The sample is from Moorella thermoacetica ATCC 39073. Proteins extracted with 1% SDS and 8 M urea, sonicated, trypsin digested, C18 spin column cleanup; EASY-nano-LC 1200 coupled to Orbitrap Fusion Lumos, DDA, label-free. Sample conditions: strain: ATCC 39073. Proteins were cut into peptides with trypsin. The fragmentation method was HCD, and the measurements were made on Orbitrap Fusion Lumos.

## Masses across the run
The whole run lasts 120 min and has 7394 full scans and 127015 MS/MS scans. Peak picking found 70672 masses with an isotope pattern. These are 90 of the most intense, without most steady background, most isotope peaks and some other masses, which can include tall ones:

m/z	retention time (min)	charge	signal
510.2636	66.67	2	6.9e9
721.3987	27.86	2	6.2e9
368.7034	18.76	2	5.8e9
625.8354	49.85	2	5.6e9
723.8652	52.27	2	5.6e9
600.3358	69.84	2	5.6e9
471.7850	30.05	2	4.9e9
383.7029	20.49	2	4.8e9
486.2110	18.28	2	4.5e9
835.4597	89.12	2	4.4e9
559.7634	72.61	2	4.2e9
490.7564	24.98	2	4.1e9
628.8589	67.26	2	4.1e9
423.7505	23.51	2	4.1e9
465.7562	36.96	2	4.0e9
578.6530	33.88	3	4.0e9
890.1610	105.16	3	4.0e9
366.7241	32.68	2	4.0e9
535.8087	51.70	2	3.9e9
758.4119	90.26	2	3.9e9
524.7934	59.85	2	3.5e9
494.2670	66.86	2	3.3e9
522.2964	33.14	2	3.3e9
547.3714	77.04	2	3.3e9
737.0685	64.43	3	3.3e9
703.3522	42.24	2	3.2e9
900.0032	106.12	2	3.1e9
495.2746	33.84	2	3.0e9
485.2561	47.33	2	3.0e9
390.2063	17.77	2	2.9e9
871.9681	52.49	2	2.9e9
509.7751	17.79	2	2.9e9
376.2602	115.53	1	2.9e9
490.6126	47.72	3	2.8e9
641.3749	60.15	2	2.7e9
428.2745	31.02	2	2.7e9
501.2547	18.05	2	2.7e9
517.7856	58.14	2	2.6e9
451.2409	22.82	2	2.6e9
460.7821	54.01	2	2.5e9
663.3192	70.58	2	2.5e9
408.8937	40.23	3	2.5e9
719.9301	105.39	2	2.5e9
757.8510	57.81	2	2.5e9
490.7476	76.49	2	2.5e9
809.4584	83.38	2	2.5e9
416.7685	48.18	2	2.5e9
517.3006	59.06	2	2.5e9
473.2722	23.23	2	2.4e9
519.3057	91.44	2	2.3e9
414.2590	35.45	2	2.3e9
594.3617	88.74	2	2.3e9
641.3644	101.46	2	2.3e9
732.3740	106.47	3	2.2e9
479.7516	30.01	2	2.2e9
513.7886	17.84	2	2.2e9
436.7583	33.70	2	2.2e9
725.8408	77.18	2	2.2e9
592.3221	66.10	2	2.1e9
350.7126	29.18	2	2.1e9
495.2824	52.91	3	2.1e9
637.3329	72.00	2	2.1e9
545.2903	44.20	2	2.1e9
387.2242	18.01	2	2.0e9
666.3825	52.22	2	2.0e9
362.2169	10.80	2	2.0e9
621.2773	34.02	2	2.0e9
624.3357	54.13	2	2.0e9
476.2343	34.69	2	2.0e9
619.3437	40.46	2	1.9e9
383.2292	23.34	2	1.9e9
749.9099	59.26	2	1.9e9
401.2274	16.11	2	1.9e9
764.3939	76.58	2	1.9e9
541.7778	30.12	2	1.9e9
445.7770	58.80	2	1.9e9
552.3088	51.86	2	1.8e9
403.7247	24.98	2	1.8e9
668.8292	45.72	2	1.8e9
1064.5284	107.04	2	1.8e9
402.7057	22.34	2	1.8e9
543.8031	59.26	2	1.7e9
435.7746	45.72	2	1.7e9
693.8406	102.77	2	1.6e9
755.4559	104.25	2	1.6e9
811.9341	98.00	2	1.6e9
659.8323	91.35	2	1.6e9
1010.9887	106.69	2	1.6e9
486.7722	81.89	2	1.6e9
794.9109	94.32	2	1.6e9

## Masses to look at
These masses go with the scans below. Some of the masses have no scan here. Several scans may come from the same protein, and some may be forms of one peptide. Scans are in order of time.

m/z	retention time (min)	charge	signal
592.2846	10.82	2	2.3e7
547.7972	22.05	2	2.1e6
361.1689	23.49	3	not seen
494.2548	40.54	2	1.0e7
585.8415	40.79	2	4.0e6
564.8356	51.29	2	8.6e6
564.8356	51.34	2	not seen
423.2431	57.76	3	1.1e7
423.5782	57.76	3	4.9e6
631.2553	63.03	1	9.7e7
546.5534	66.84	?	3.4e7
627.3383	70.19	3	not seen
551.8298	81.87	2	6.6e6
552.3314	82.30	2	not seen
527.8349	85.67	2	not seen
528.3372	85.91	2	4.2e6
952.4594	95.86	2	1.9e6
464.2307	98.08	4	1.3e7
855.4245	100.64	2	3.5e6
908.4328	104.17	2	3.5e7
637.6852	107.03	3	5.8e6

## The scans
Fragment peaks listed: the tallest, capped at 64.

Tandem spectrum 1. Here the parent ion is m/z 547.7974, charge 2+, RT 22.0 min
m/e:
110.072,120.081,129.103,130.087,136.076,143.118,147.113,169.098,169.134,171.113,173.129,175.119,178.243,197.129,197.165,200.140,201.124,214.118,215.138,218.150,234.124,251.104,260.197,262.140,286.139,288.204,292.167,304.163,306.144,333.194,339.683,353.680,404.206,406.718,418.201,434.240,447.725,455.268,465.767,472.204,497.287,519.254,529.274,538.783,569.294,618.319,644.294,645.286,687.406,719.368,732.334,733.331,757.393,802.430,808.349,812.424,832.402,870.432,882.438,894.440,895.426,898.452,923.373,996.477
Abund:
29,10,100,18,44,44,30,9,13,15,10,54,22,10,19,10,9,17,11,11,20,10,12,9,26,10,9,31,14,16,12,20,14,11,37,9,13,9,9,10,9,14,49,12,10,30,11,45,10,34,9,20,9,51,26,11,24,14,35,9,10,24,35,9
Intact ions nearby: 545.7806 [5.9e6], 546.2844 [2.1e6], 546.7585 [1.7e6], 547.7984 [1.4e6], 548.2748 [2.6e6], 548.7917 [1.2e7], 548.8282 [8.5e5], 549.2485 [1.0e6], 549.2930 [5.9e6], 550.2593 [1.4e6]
Top hit: no peptide assigned

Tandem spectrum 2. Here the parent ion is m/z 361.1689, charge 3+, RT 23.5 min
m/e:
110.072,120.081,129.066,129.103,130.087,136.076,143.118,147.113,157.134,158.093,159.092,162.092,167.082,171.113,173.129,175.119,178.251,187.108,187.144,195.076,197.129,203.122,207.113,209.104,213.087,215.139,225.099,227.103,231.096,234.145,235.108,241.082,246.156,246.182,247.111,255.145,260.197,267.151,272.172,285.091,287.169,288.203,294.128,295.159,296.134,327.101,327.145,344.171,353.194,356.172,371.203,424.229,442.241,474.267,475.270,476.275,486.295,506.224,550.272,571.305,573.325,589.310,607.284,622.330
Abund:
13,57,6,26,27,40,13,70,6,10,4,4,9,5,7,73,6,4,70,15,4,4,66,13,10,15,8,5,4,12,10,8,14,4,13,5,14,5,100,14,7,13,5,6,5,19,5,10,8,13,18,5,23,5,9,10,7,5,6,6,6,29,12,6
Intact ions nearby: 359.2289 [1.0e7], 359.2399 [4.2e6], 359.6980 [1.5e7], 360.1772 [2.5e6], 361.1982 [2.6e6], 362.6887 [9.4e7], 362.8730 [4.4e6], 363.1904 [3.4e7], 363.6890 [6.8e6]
Top hit: EESFFAHSK
Certainty: very strong, 99%
Peak identities:
m/z 147.113: y1
m/z 120.081: imm. F
m/z 589.310: y5
m/z 130.087: y1-17
m/z 129.103: y1-18
m/z 442.241: y4
m/z 371.203: y3
m/z 110.072: imm. H
m/z 356.172: internal FAH
m/z 234.145: y2
m/z 241.082: b2-18
m/z 353.194: y3-18
m/z 571.305: y5-18
m/z 295.159: y5^2
m/z 424.229: y4-18
m/z 296.134: internal AHS
m/z 231.096: a2

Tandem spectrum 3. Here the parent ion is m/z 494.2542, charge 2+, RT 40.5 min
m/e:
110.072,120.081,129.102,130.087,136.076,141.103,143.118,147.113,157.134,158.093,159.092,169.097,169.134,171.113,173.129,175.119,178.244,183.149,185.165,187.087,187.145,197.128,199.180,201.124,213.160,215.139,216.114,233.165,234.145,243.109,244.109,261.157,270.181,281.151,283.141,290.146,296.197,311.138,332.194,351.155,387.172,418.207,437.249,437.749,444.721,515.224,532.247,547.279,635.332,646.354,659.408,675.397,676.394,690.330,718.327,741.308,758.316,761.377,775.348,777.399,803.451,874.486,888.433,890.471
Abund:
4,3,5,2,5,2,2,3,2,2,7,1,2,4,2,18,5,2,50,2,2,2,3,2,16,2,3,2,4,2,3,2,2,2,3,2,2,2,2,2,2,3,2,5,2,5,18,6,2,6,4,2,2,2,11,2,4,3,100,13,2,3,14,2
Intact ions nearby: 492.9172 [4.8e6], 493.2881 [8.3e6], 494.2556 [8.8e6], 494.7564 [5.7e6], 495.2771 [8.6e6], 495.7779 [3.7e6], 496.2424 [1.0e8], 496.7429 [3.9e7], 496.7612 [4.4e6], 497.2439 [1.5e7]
Top hit: VLGWNQDR
Certainty: very strong, 99%
Peak identities:
m/z 775.348: y6
m/z 185.165: a2
m/z 532.247: y4
m/z 175.119: y1
m/z 213.160: b2
m/z 888.433: y7
m/z 718.327: y5
m/z 159.092: imm. W
m/z 515.224: y4-17
m/z 758.316: y6-17
m/z 171.113: internal LG
m/z 418.207: y3
m/z 244.109: internal GW
m/z 216.114: internal GW-28
m/z 143.118: internal LG-28
m/z 290.146: y2
m/z 270.181: b3
m/z 351.155: y5-17^2
m/z 243.109: internal NQ
m/z 158.093: y1-17
m/z 444.721: y7^2

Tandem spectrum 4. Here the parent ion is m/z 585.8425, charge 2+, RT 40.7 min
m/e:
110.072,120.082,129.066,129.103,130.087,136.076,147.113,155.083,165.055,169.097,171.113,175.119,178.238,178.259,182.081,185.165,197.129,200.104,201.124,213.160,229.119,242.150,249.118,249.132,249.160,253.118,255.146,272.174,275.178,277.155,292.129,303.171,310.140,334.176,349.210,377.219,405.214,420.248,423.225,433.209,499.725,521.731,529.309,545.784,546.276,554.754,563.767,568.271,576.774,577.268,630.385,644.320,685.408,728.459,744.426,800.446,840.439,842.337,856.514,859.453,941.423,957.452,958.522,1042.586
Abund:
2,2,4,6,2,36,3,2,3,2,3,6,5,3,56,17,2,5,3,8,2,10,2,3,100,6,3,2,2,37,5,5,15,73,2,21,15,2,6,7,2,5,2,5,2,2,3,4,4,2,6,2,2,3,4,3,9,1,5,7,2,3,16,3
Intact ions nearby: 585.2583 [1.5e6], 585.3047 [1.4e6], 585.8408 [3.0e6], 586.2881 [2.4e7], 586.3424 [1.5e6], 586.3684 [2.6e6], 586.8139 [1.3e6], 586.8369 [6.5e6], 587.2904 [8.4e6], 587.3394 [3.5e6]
Top hit: VIVDNPIATTK
Certainty: strong, 90%
Peak identities:
m/z 185.165: a2
m/z 958.522: y9
m/z 213.160: b2
m/z 859.453: y8
m/z 129.103: y1-18
m/z 630.385: y6
m/z 744.426: y7
m/z 147.113: y1
m/z 349.210: y3
m/z 420.248: y4
m/z 130.087: y1-17

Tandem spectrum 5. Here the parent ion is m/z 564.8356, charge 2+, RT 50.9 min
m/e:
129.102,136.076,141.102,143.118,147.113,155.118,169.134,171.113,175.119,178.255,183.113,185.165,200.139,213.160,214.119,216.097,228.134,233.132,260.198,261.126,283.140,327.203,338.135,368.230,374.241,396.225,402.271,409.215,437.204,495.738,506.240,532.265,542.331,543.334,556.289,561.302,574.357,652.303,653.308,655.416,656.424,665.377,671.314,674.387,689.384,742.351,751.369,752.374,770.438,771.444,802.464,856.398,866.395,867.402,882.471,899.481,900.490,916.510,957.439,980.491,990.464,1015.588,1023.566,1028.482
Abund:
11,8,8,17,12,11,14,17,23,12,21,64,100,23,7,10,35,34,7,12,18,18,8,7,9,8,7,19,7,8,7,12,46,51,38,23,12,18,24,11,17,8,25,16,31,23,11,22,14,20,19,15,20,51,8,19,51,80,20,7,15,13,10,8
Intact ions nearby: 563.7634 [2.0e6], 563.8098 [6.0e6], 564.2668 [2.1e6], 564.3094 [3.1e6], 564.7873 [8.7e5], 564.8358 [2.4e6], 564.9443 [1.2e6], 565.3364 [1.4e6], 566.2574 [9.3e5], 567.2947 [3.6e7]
Top hit: IVNIDTAAALK
Certainty: very strong, 99%
Peak identities:
m/z 916.510: y9
m/z 185.165: a2
m/z 689.384: y7
m/z 213.160: b2
m/z 802.464: y8
m/z 899.481: y9-17
m/z 327.203: b3
m/z 1015.588: y10
m/z 574.357: y6
m/z 147.113: y1
m/z 129.102: y1-18
m/z 214.119: internal AAA
m/z 260.198: y2
m/z 402.271: y4
Apparently also in the isolation window: NLEDIPANIK/2 at m/z 563.81, with b2 228.134, y3 374.241, y5 542.331, y6 655.416, y7 770.438

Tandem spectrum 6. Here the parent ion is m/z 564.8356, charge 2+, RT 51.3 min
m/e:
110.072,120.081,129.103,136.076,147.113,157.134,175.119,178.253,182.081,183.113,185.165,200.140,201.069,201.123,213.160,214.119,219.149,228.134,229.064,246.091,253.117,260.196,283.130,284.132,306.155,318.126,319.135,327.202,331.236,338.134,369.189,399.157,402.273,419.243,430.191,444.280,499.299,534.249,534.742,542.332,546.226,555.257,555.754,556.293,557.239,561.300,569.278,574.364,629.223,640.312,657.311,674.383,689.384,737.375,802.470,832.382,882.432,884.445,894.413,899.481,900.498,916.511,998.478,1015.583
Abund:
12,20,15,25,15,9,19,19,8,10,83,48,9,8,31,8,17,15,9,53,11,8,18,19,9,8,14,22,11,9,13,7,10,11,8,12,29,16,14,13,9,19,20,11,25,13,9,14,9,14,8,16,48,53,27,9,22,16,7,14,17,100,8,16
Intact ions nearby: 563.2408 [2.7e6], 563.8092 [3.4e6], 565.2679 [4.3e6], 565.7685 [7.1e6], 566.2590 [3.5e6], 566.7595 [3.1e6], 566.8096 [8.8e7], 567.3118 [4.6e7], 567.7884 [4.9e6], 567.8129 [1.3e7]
Same precursor as scan 5 and at about the same time. The peaks in common include scan 5's y1, y2, y4, y6, y7, y8, y9 and y10.
Top hit: IVNIDTAAALK
Certainty: very strong, 99%
Peak identities:
m/z 916.511: y9
m/z 185.165: a2
m/z 689.384: y7
m/z 213.160: b2
m/z 802.470: y8
m/z 327.202: b3
m/z 1015.583: y10
m/z 129.103: y1-18
m/z 147.113: y1
m/z 574.364: y6
m/z 899.481: y9-17
m/z 331.236: y3
m/z 402.273: y4
m/z 214.119: internal AAA
m/z 260.196: y2

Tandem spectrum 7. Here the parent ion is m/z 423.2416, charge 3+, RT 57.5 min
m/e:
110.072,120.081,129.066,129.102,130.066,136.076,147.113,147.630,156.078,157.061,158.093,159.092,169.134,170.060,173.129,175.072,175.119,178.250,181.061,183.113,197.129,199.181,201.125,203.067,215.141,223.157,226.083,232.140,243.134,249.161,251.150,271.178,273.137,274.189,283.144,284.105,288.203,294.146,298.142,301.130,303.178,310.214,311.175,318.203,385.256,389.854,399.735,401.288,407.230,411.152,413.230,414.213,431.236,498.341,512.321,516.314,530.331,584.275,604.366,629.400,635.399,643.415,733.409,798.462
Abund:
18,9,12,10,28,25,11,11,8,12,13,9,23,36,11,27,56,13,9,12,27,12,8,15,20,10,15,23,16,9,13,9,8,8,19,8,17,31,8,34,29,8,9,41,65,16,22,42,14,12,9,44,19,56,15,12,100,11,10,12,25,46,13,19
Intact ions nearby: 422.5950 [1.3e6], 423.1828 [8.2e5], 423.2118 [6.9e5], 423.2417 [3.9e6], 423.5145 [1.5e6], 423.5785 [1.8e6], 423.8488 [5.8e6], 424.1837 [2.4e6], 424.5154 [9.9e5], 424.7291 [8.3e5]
Top hit: ENIIYHLPIR
Certainty: strong, 90%
Peak identities:
m/z 385.256: y3
m/z 175.119: y1
m/z 498.341: y4
m/z 414.213: internal IYH
m/z 318.203: y5^2
m/z 635.399: y5
m/z 136.076: imm. Y
m/z 399.735: y6^2
m/z 798.462: y6
m/z 110.072: imm. H
m/z 288.203: y2
m/z 226.083: b2-18
m/z 158.093: y1-17
m/z 271.178: y2-17

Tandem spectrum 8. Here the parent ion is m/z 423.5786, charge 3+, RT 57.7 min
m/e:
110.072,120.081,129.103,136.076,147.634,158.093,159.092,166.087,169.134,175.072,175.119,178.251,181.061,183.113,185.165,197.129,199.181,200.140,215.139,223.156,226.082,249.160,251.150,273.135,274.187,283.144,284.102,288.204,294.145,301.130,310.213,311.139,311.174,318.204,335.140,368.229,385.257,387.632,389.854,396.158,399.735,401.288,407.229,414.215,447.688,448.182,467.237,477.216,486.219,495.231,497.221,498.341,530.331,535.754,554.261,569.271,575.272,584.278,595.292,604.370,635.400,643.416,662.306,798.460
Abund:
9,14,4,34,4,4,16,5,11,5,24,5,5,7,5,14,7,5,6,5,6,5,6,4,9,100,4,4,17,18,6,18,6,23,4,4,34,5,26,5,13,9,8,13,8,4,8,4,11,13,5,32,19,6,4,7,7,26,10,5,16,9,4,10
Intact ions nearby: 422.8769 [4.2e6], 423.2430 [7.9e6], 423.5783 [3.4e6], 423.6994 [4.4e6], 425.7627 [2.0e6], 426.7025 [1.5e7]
Top hit: ENIIYHLPIR isolated at M+1
Certainty: very strong, 99%
Peak identities:
m/z 136.076: imm. Y
m/z 385.257: y3
m/z 498.341: y4
m/z 175.119: y1
m/z 318.204: y5^2
m/z 635.400: y5
m/z 399.735: y6^2
m/z 414.215: internal IYH
m/z 798.460: y6
m/z 110.072: imm. H
m/z 226.082: b2-18
m/z 158.093: y1-17
m/z 288.204: y2
m/z 368.229: y3-17

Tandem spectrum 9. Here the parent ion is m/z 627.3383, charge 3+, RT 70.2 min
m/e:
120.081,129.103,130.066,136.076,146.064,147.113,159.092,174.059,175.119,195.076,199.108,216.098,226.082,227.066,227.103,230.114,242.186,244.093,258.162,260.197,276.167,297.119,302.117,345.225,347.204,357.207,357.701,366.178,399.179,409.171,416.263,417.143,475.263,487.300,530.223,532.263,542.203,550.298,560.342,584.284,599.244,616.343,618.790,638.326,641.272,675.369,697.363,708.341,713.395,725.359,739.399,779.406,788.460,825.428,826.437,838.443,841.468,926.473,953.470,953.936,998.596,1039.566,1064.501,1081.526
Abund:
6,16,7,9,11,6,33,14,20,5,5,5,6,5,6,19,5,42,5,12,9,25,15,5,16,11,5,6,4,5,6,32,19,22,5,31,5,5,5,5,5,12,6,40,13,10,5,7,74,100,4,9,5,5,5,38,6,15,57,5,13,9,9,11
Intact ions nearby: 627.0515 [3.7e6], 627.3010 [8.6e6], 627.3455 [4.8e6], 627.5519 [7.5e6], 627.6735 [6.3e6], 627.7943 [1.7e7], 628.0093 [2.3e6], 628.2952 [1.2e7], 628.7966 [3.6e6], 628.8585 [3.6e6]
Top hit: TQLLDHAFLQPEAAVAR
Certainty: very strong, 99%
Peak identities:
m/z 713.395: y7
m/z 487.300: y5
m/z 175.119: y1
m/z 230.114: b2
m/z 926.473: b8
m/z 616.343: y6
m/z 779.406: b7
m/z 1039.566: b9
m/z 366.178: internal LDH
m/z 120.081: imm. F
m/z 416.263: y4
m/z 345.225: y3
m/z 697.363: b12^2

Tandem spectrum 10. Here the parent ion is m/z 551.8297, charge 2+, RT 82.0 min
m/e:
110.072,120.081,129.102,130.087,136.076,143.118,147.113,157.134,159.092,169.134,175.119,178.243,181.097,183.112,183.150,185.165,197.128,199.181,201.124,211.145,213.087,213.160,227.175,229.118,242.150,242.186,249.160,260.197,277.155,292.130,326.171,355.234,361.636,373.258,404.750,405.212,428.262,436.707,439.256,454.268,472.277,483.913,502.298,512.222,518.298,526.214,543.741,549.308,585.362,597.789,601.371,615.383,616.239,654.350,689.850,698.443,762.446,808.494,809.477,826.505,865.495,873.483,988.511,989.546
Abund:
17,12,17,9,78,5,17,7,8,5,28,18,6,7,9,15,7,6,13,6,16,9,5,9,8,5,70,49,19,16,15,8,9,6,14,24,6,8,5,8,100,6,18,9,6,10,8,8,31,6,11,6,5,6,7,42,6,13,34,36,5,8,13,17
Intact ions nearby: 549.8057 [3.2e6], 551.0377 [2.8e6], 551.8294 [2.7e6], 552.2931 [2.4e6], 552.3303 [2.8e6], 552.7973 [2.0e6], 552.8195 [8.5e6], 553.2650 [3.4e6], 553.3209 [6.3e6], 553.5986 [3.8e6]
Top hit: LYQLLPDLK
Certainty: very strong, 99%
Peak identities:
m/z 472.277: y4
m/z 136.076: imm. Y
m/z 249.160: a2
m/z 260.197: y2
m/z 698.443: y6
m/z 826.505: y7
m/z 809.477: y7-17
m/z 585.362: y5
m/z 405.212: b3
m/z 277.155: b2
m/z 147.113: y1
m/z 129.102: y1-18
m/z 213.087: internal PD
m/z 292.130: internal YQ
m/z 326.171: internal LPD
m/z 404.750: y7-18^2
m/z 808.494: y7-18
m/z 201.124: internal DL-28
m/z 183.150: internal LP-28
m/z 229.118: internal DL
m/z 130.087: y1-17
m/z 355.234: internal QLL
m/z 242.150: internal QL
m/z 454.268: y4-18
m/z 211.145: internal LP
m/z 199.181: internal LL-28
m/z 518.298: b4
m/z 227.175: internal LL
m/z 242.186: y2-18
m/z 439.256: internal LLPD

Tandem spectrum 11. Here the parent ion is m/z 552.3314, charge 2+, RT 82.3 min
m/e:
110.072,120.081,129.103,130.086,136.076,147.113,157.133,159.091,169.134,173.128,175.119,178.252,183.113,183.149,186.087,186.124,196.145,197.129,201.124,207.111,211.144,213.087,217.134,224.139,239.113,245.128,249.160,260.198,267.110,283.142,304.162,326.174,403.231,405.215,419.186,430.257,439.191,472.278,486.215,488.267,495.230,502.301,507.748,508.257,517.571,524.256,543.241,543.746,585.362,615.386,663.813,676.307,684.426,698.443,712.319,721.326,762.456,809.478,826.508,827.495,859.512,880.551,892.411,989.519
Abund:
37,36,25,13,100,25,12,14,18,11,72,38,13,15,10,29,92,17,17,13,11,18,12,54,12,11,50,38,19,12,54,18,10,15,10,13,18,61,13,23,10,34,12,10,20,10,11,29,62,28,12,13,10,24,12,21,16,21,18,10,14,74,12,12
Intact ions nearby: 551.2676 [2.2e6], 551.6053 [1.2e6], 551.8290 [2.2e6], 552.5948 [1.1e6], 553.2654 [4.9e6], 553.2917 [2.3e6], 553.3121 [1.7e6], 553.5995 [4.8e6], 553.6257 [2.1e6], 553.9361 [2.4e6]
Top hit: LYQLLPDLK isolated at M+1
Certainty: very strong, 99%
Peak identities:
m/z 136.076: imm. Y
m/z 585.362: y5
m/z 472.278: y4
m/z 249.160: a2
m/z 260.198: y2
m/z 129.103: y1-18
m/z 147.113: y1
m/z 698.443: y6
m/z 809.478: y7-17
m/z 826.508: y7
m/z 326.174: internal LPD
m/z 405.215: b3
m/z 130.086: y1-17

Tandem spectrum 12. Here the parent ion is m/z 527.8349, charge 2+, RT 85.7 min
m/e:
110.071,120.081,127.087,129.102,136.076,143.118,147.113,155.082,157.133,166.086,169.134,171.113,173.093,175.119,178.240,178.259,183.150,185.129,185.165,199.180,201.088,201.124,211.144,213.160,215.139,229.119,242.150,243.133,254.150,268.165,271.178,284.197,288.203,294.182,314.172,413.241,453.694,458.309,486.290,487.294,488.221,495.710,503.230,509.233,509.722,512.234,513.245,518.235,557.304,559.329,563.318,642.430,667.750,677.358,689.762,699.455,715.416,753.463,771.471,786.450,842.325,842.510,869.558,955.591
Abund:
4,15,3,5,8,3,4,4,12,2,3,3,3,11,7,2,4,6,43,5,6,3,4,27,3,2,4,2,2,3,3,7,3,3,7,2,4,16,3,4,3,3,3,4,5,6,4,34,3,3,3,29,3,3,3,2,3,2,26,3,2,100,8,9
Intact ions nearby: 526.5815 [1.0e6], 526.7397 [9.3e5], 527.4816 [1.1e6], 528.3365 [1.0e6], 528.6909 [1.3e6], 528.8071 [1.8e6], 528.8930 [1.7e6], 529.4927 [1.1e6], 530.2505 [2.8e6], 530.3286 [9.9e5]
Top hit: VLAELAGLIR
Certainty: very strong, 99%
Peak identities:
m/z 842.510: y8
m/z 185.165: a2
m/z 642.430: y6
m/z 213.160: b2
m/z 771.471: y7
m/z 458.309: y4
m/z 157.133: internal LA-28
m/z 175.119: y1
m/z 955.591: y9
m/z 314.172: internal LAE
m/z 284.197: b3
m/z 185.129: internal LA
m/z 201.088: internal AE
m/z 242.150: internal LAG
m/z 143.118: internal GL-28
m/z 215.139: internal EL-28
m/z 288.203: y2
m/z 271.178: y2-17
m/z 171.113: internal GL
m/z 173.093: internal AE-28
m/z 413.241: b4
m/z 243.133: internal EL
m/z 753.463: y7-18

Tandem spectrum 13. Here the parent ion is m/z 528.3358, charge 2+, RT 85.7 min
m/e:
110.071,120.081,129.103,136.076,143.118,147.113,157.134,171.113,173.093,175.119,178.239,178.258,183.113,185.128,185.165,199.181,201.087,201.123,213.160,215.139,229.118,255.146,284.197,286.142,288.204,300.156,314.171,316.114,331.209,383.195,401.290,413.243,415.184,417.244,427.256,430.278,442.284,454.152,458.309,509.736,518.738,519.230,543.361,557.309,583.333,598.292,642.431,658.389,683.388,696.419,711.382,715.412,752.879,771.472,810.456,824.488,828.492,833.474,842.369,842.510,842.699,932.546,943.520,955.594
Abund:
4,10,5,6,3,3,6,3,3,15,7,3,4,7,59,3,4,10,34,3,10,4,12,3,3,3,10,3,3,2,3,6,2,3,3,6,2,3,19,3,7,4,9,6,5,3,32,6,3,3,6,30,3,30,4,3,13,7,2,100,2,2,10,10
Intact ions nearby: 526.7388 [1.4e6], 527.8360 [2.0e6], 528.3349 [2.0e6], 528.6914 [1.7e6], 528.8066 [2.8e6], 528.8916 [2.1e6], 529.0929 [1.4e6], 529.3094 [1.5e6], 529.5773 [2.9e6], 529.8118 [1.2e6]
Top hit: VLAELAGLIR isolated at M+1
Certainty: very strong, 99%
Peak identities:
m/z 842.510: y8
m/z 185.165: a2
m/z 213.160: b2
m/z 642.431: y6
m/z 771.472: y7
m/z 458.309: y4
m/z 175.119: y1
m/z 284.197: b3
m/z 955.594: y9
m/z 314.171: internal LAE
m/z 185.128: internal LA
m/z 413.243: b4
m/z 157.134: internal LA-28
m/z 201.087: internal AE
m/z 173.093: internal AE-28
m/z 288.204: y2
m/z 401.290: y3
m/z 143.118: internal GL-28
m/z 171.113: internal GL
m/z 427.256: internal LAEL

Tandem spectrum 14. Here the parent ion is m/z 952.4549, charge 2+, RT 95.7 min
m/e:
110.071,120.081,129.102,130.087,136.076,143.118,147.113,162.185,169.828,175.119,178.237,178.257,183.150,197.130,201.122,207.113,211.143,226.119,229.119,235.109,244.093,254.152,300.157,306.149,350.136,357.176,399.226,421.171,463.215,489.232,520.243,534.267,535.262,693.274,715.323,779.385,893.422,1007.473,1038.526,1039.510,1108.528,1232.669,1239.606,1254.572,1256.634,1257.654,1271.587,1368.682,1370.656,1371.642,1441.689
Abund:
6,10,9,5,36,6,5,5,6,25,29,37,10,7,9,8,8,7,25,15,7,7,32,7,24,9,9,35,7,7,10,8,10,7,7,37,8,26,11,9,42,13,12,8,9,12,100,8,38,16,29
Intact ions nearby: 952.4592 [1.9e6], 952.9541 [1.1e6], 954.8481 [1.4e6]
Top hit: IDAYAVYTNNPFTGAMR
Certainty: very strong, 99%
Peak identities:
m/z 1271.587: y11
m/z 1108.528: y10
m/z 1370.656: y12
m/z 779.385: y7
m/z 136.076: imm. Y
m/z 421.171: internal DAYA
m/z 300.157: b3
m/z 1441.689: y13
m/z 1007.473: y9
m/z 175.119: y1
m/z 229.119: b2
m/z 350.136: internal DAY
m/z 235.109: internal AY
m/z 535.262: y5
m/z 120.081: imm. F
m/z 201.122: a2
m/z 207.113: internal AY-28
m/z 893.422: y8
m/z 1254.572: y11-17
m/z 463.215: b4

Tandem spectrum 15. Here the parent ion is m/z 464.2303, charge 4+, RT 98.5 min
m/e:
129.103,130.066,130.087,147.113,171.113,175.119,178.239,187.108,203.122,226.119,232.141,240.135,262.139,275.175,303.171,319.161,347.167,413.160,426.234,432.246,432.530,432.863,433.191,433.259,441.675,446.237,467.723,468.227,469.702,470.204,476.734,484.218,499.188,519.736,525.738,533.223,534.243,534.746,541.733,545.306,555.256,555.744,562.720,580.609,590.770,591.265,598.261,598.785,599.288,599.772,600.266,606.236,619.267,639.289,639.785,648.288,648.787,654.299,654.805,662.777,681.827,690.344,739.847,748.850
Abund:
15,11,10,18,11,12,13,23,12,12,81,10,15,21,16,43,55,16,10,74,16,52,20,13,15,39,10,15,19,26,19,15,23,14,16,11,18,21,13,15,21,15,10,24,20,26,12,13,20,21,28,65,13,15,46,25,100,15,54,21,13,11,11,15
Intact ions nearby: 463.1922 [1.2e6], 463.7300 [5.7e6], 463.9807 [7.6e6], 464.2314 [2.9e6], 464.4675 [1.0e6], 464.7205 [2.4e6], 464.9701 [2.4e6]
Top hit: none found

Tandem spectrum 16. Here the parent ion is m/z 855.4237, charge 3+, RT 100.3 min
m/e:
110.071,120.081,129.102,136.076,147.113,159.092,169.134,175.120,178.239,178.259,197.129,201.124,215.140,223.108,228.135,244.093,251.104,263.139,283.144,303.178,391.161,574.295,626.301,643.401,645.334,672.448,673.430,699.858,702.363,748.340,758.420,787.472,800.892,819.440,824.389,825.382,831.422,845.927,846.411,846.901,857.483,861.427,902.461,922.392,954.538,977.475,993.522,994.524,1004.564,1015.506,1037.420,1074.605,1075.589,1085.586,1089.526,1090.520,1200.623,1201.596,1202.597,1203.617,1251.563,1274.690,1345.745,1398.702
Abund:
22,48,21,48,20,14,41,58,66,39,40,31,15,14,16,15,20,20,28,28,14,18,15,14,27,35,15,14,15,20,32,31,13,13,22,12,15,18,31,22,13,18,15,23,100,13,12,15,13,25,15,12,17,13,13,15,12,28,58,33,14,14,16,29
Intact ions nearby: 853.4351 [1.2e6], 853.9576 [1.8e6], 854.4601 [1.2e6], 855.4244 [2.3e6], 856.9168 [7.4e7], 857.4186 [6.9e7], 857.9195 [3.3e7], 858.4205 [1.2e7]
Top hit: DIPGHN(deam)GQGVLFQDMPVLAGNEVR
Certainty: strong, 85%
Peak identities:
m/z 954.538: y9
m/z 175.120: y1
m/z 120.081: imm. F
m/z 758.420: y7
m/z 201.124: a2
m/z 645.334: y6
m/z 1015.506: b20-18^2
m/z 110.071: imm. H
m/z 574.295: y5
m/z 1090.520: b11 isotope
m/z 391.161: internal FQD
m/z 857.483: y8
m/z 1085.586: y10
m/z 1089.526: b11
m/z 1200.623: y11

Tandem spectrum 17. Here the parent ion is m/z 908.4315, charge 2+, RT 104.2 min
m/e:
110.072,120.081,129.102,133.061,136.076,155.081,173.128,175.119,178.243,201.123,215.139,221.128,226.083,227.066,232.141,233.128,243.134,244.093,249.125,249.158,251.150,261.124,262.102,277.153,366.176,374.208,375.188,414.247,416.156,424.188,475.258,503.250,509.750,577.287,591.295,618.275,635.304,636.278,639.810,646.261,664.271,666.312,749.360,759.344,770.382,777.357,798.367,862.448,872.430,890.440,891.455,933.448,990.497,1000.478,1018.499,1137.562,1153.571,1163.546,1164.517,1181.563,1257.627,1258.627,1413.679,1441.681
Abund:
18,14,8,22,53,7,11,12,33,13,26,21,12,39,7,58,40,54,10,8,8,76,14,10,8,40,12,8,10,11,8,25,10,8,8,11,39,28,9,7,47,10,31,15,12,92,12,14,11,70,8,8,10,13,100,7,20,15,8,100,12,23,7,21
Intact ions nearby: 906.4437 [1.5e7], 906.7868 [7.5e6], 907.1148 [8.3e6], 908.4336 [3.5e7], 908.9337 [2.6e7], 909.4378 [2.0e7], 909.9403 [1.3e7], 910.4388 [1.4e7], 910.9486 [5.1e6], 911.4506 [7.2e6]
Top hit: no reliable match

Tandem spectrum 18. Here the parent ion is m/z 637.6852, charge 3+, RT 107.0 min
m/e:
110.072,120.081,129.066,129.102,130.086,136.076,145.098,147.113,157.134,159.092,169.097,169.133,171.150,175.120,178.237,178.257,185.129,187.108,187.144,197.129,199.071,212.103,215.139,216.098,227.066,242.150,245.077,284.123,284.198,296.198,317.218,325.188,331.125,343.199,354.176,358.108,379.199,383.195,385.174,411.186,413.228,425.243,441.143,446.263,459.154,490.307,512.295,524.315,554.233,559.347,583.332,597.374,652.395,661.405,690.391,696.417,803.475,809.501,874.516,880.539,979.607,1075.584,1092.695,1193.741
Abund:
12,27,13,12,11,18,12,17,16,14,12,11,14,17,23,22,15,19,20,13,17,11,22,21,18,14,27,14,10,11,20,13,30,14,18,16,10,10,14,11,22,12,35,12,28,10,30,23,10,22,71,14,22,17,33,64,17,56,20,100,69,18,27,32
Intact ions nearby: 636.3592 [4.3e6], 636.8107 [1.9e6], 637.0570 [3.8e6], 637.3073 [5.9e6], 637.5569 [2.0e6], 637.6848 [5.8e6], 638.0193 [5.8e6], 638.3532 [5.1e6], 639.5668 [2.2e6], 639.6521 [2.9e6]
Top hit: EDMTLQTLVALLAVHTR
Certainty: very strong, 99%
Peak identities:
m/z 880.539: y8
m/z 583.332: y5
m/z 979.607: y9
m/z 696.417: y6
m/z 809.501: y7
m/z 1193.741: y11
m/z 512.295: y4
m/z 459.154: b4-18
m/z 1092.695: y10
m/z 245.077: b2
m/z 413.228: y3
m/z 652.395: y12-18^2
m/z 215.139: internal TL
m/z 187.144: internal TL-28
m/z 227.066: b2-18
m/z 175.120: y1
m/z 661.405: y12^2
m/z 157.134: internal AL-28
m/z 358.108: b3-18
m/z 185.129: internal AL
m/z 597.374: y11^2
m/z 242.150: internal LQ
m/z 343.199: internal TLQ
m/z 325.188: internal TLQ-18
m/z 197.129: internal TL-18
m/z 110.072: imm. H
m/z 284.198: internal LVA
m/z 490.307: y9^2

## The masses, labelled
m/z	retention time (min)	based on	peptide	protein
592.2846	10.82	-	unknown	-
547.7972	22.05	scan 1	unknown	-
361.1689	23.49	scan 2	EESFFAHSK	Purine hydroxylase alpha subunit apoprotein (Q2RJ49)
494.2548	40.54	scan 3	VLGWNQDR	Purine hydroxylase alpha subunit apoprotein (Q2RJ49)
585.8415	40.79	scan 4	VIVDNPIATTK	Uncharacterized protein (Q2RLS5)
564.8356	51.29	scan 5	IVNIDTAAALK	Purine hydroxylase alpha subunit apoprotein (Q2RJ49)
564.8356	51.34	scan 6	IVNIDTAAALK	Purine hydroxylase alpha subunit apoprotein (Q2RJ49)
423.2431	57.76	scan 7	ENIIYHLPIR	Purine hydroxylase alpha subunit apoprotein (Q2RJ49)
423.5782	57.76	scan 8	ENIIYHLPIR isolated at M+1	Purine hydroxylase alpha subunit apoprotein (Q2RJ49)
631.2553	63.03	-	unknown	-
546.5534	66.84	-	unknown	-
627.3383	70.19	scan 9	TQLLDHAFLQPEAAVAR	Purine hydroxylase alpha subunit apoprotein (Q2RJ49)
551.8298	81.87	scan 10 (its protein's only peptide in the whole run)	LYQLLPDLK	Cytochrome c assembly protein (Q2RGF0) (rests on one peptide)
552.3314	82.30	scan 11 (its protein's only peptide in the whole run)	LYQLLPDLK isolated at M+1	Cytochrome c assembly protein (Q2RGF0) (rests on one peptide)
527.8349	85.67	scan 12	VLAELAGLIR	Uncharacterized protein (Q2RLS5)
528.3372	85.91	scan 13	VLAELAGLIR isolated at M+1	Uncharacterized protein (Q2RLS5)
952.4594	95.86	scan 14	IDAYAVYTNNPFTGAMR	Purine hydroxylase alpha subunit apoprotein (Q2RJ49)
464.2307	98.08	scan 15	unknown	-
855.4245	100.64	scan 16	DIPGHN(deam)GQGVLFQDMPVLAGNEVR	Purine hydroxylase alpha subunit apoprotein (Q2RJ49)
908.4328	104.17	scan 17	unknown	-
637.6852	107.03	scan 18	EDMTLQTLVALLAVHTR	Purine hydroxylase alpha subunit apoprotein (Q2RJ49)

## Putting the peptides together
- Scans 2, 3, 5, 6, 7, 8, 9, 14, 16 and 18: 8 peptides of Purine hydroxylase alpha subunit apoprotein (Moth_1226, Q2RJ49). These scans cover residues 47-57, 69-92, 145-154, 175-191, 217-224, 240-256, 266-274 and 332-348 of its 426 residues.
- Scans 4, 12 and 13: 2 peptides of Uncharacterized protein (Moth_0280, Q2RLS5). These scans cover residues 67-87 of its 157 residues.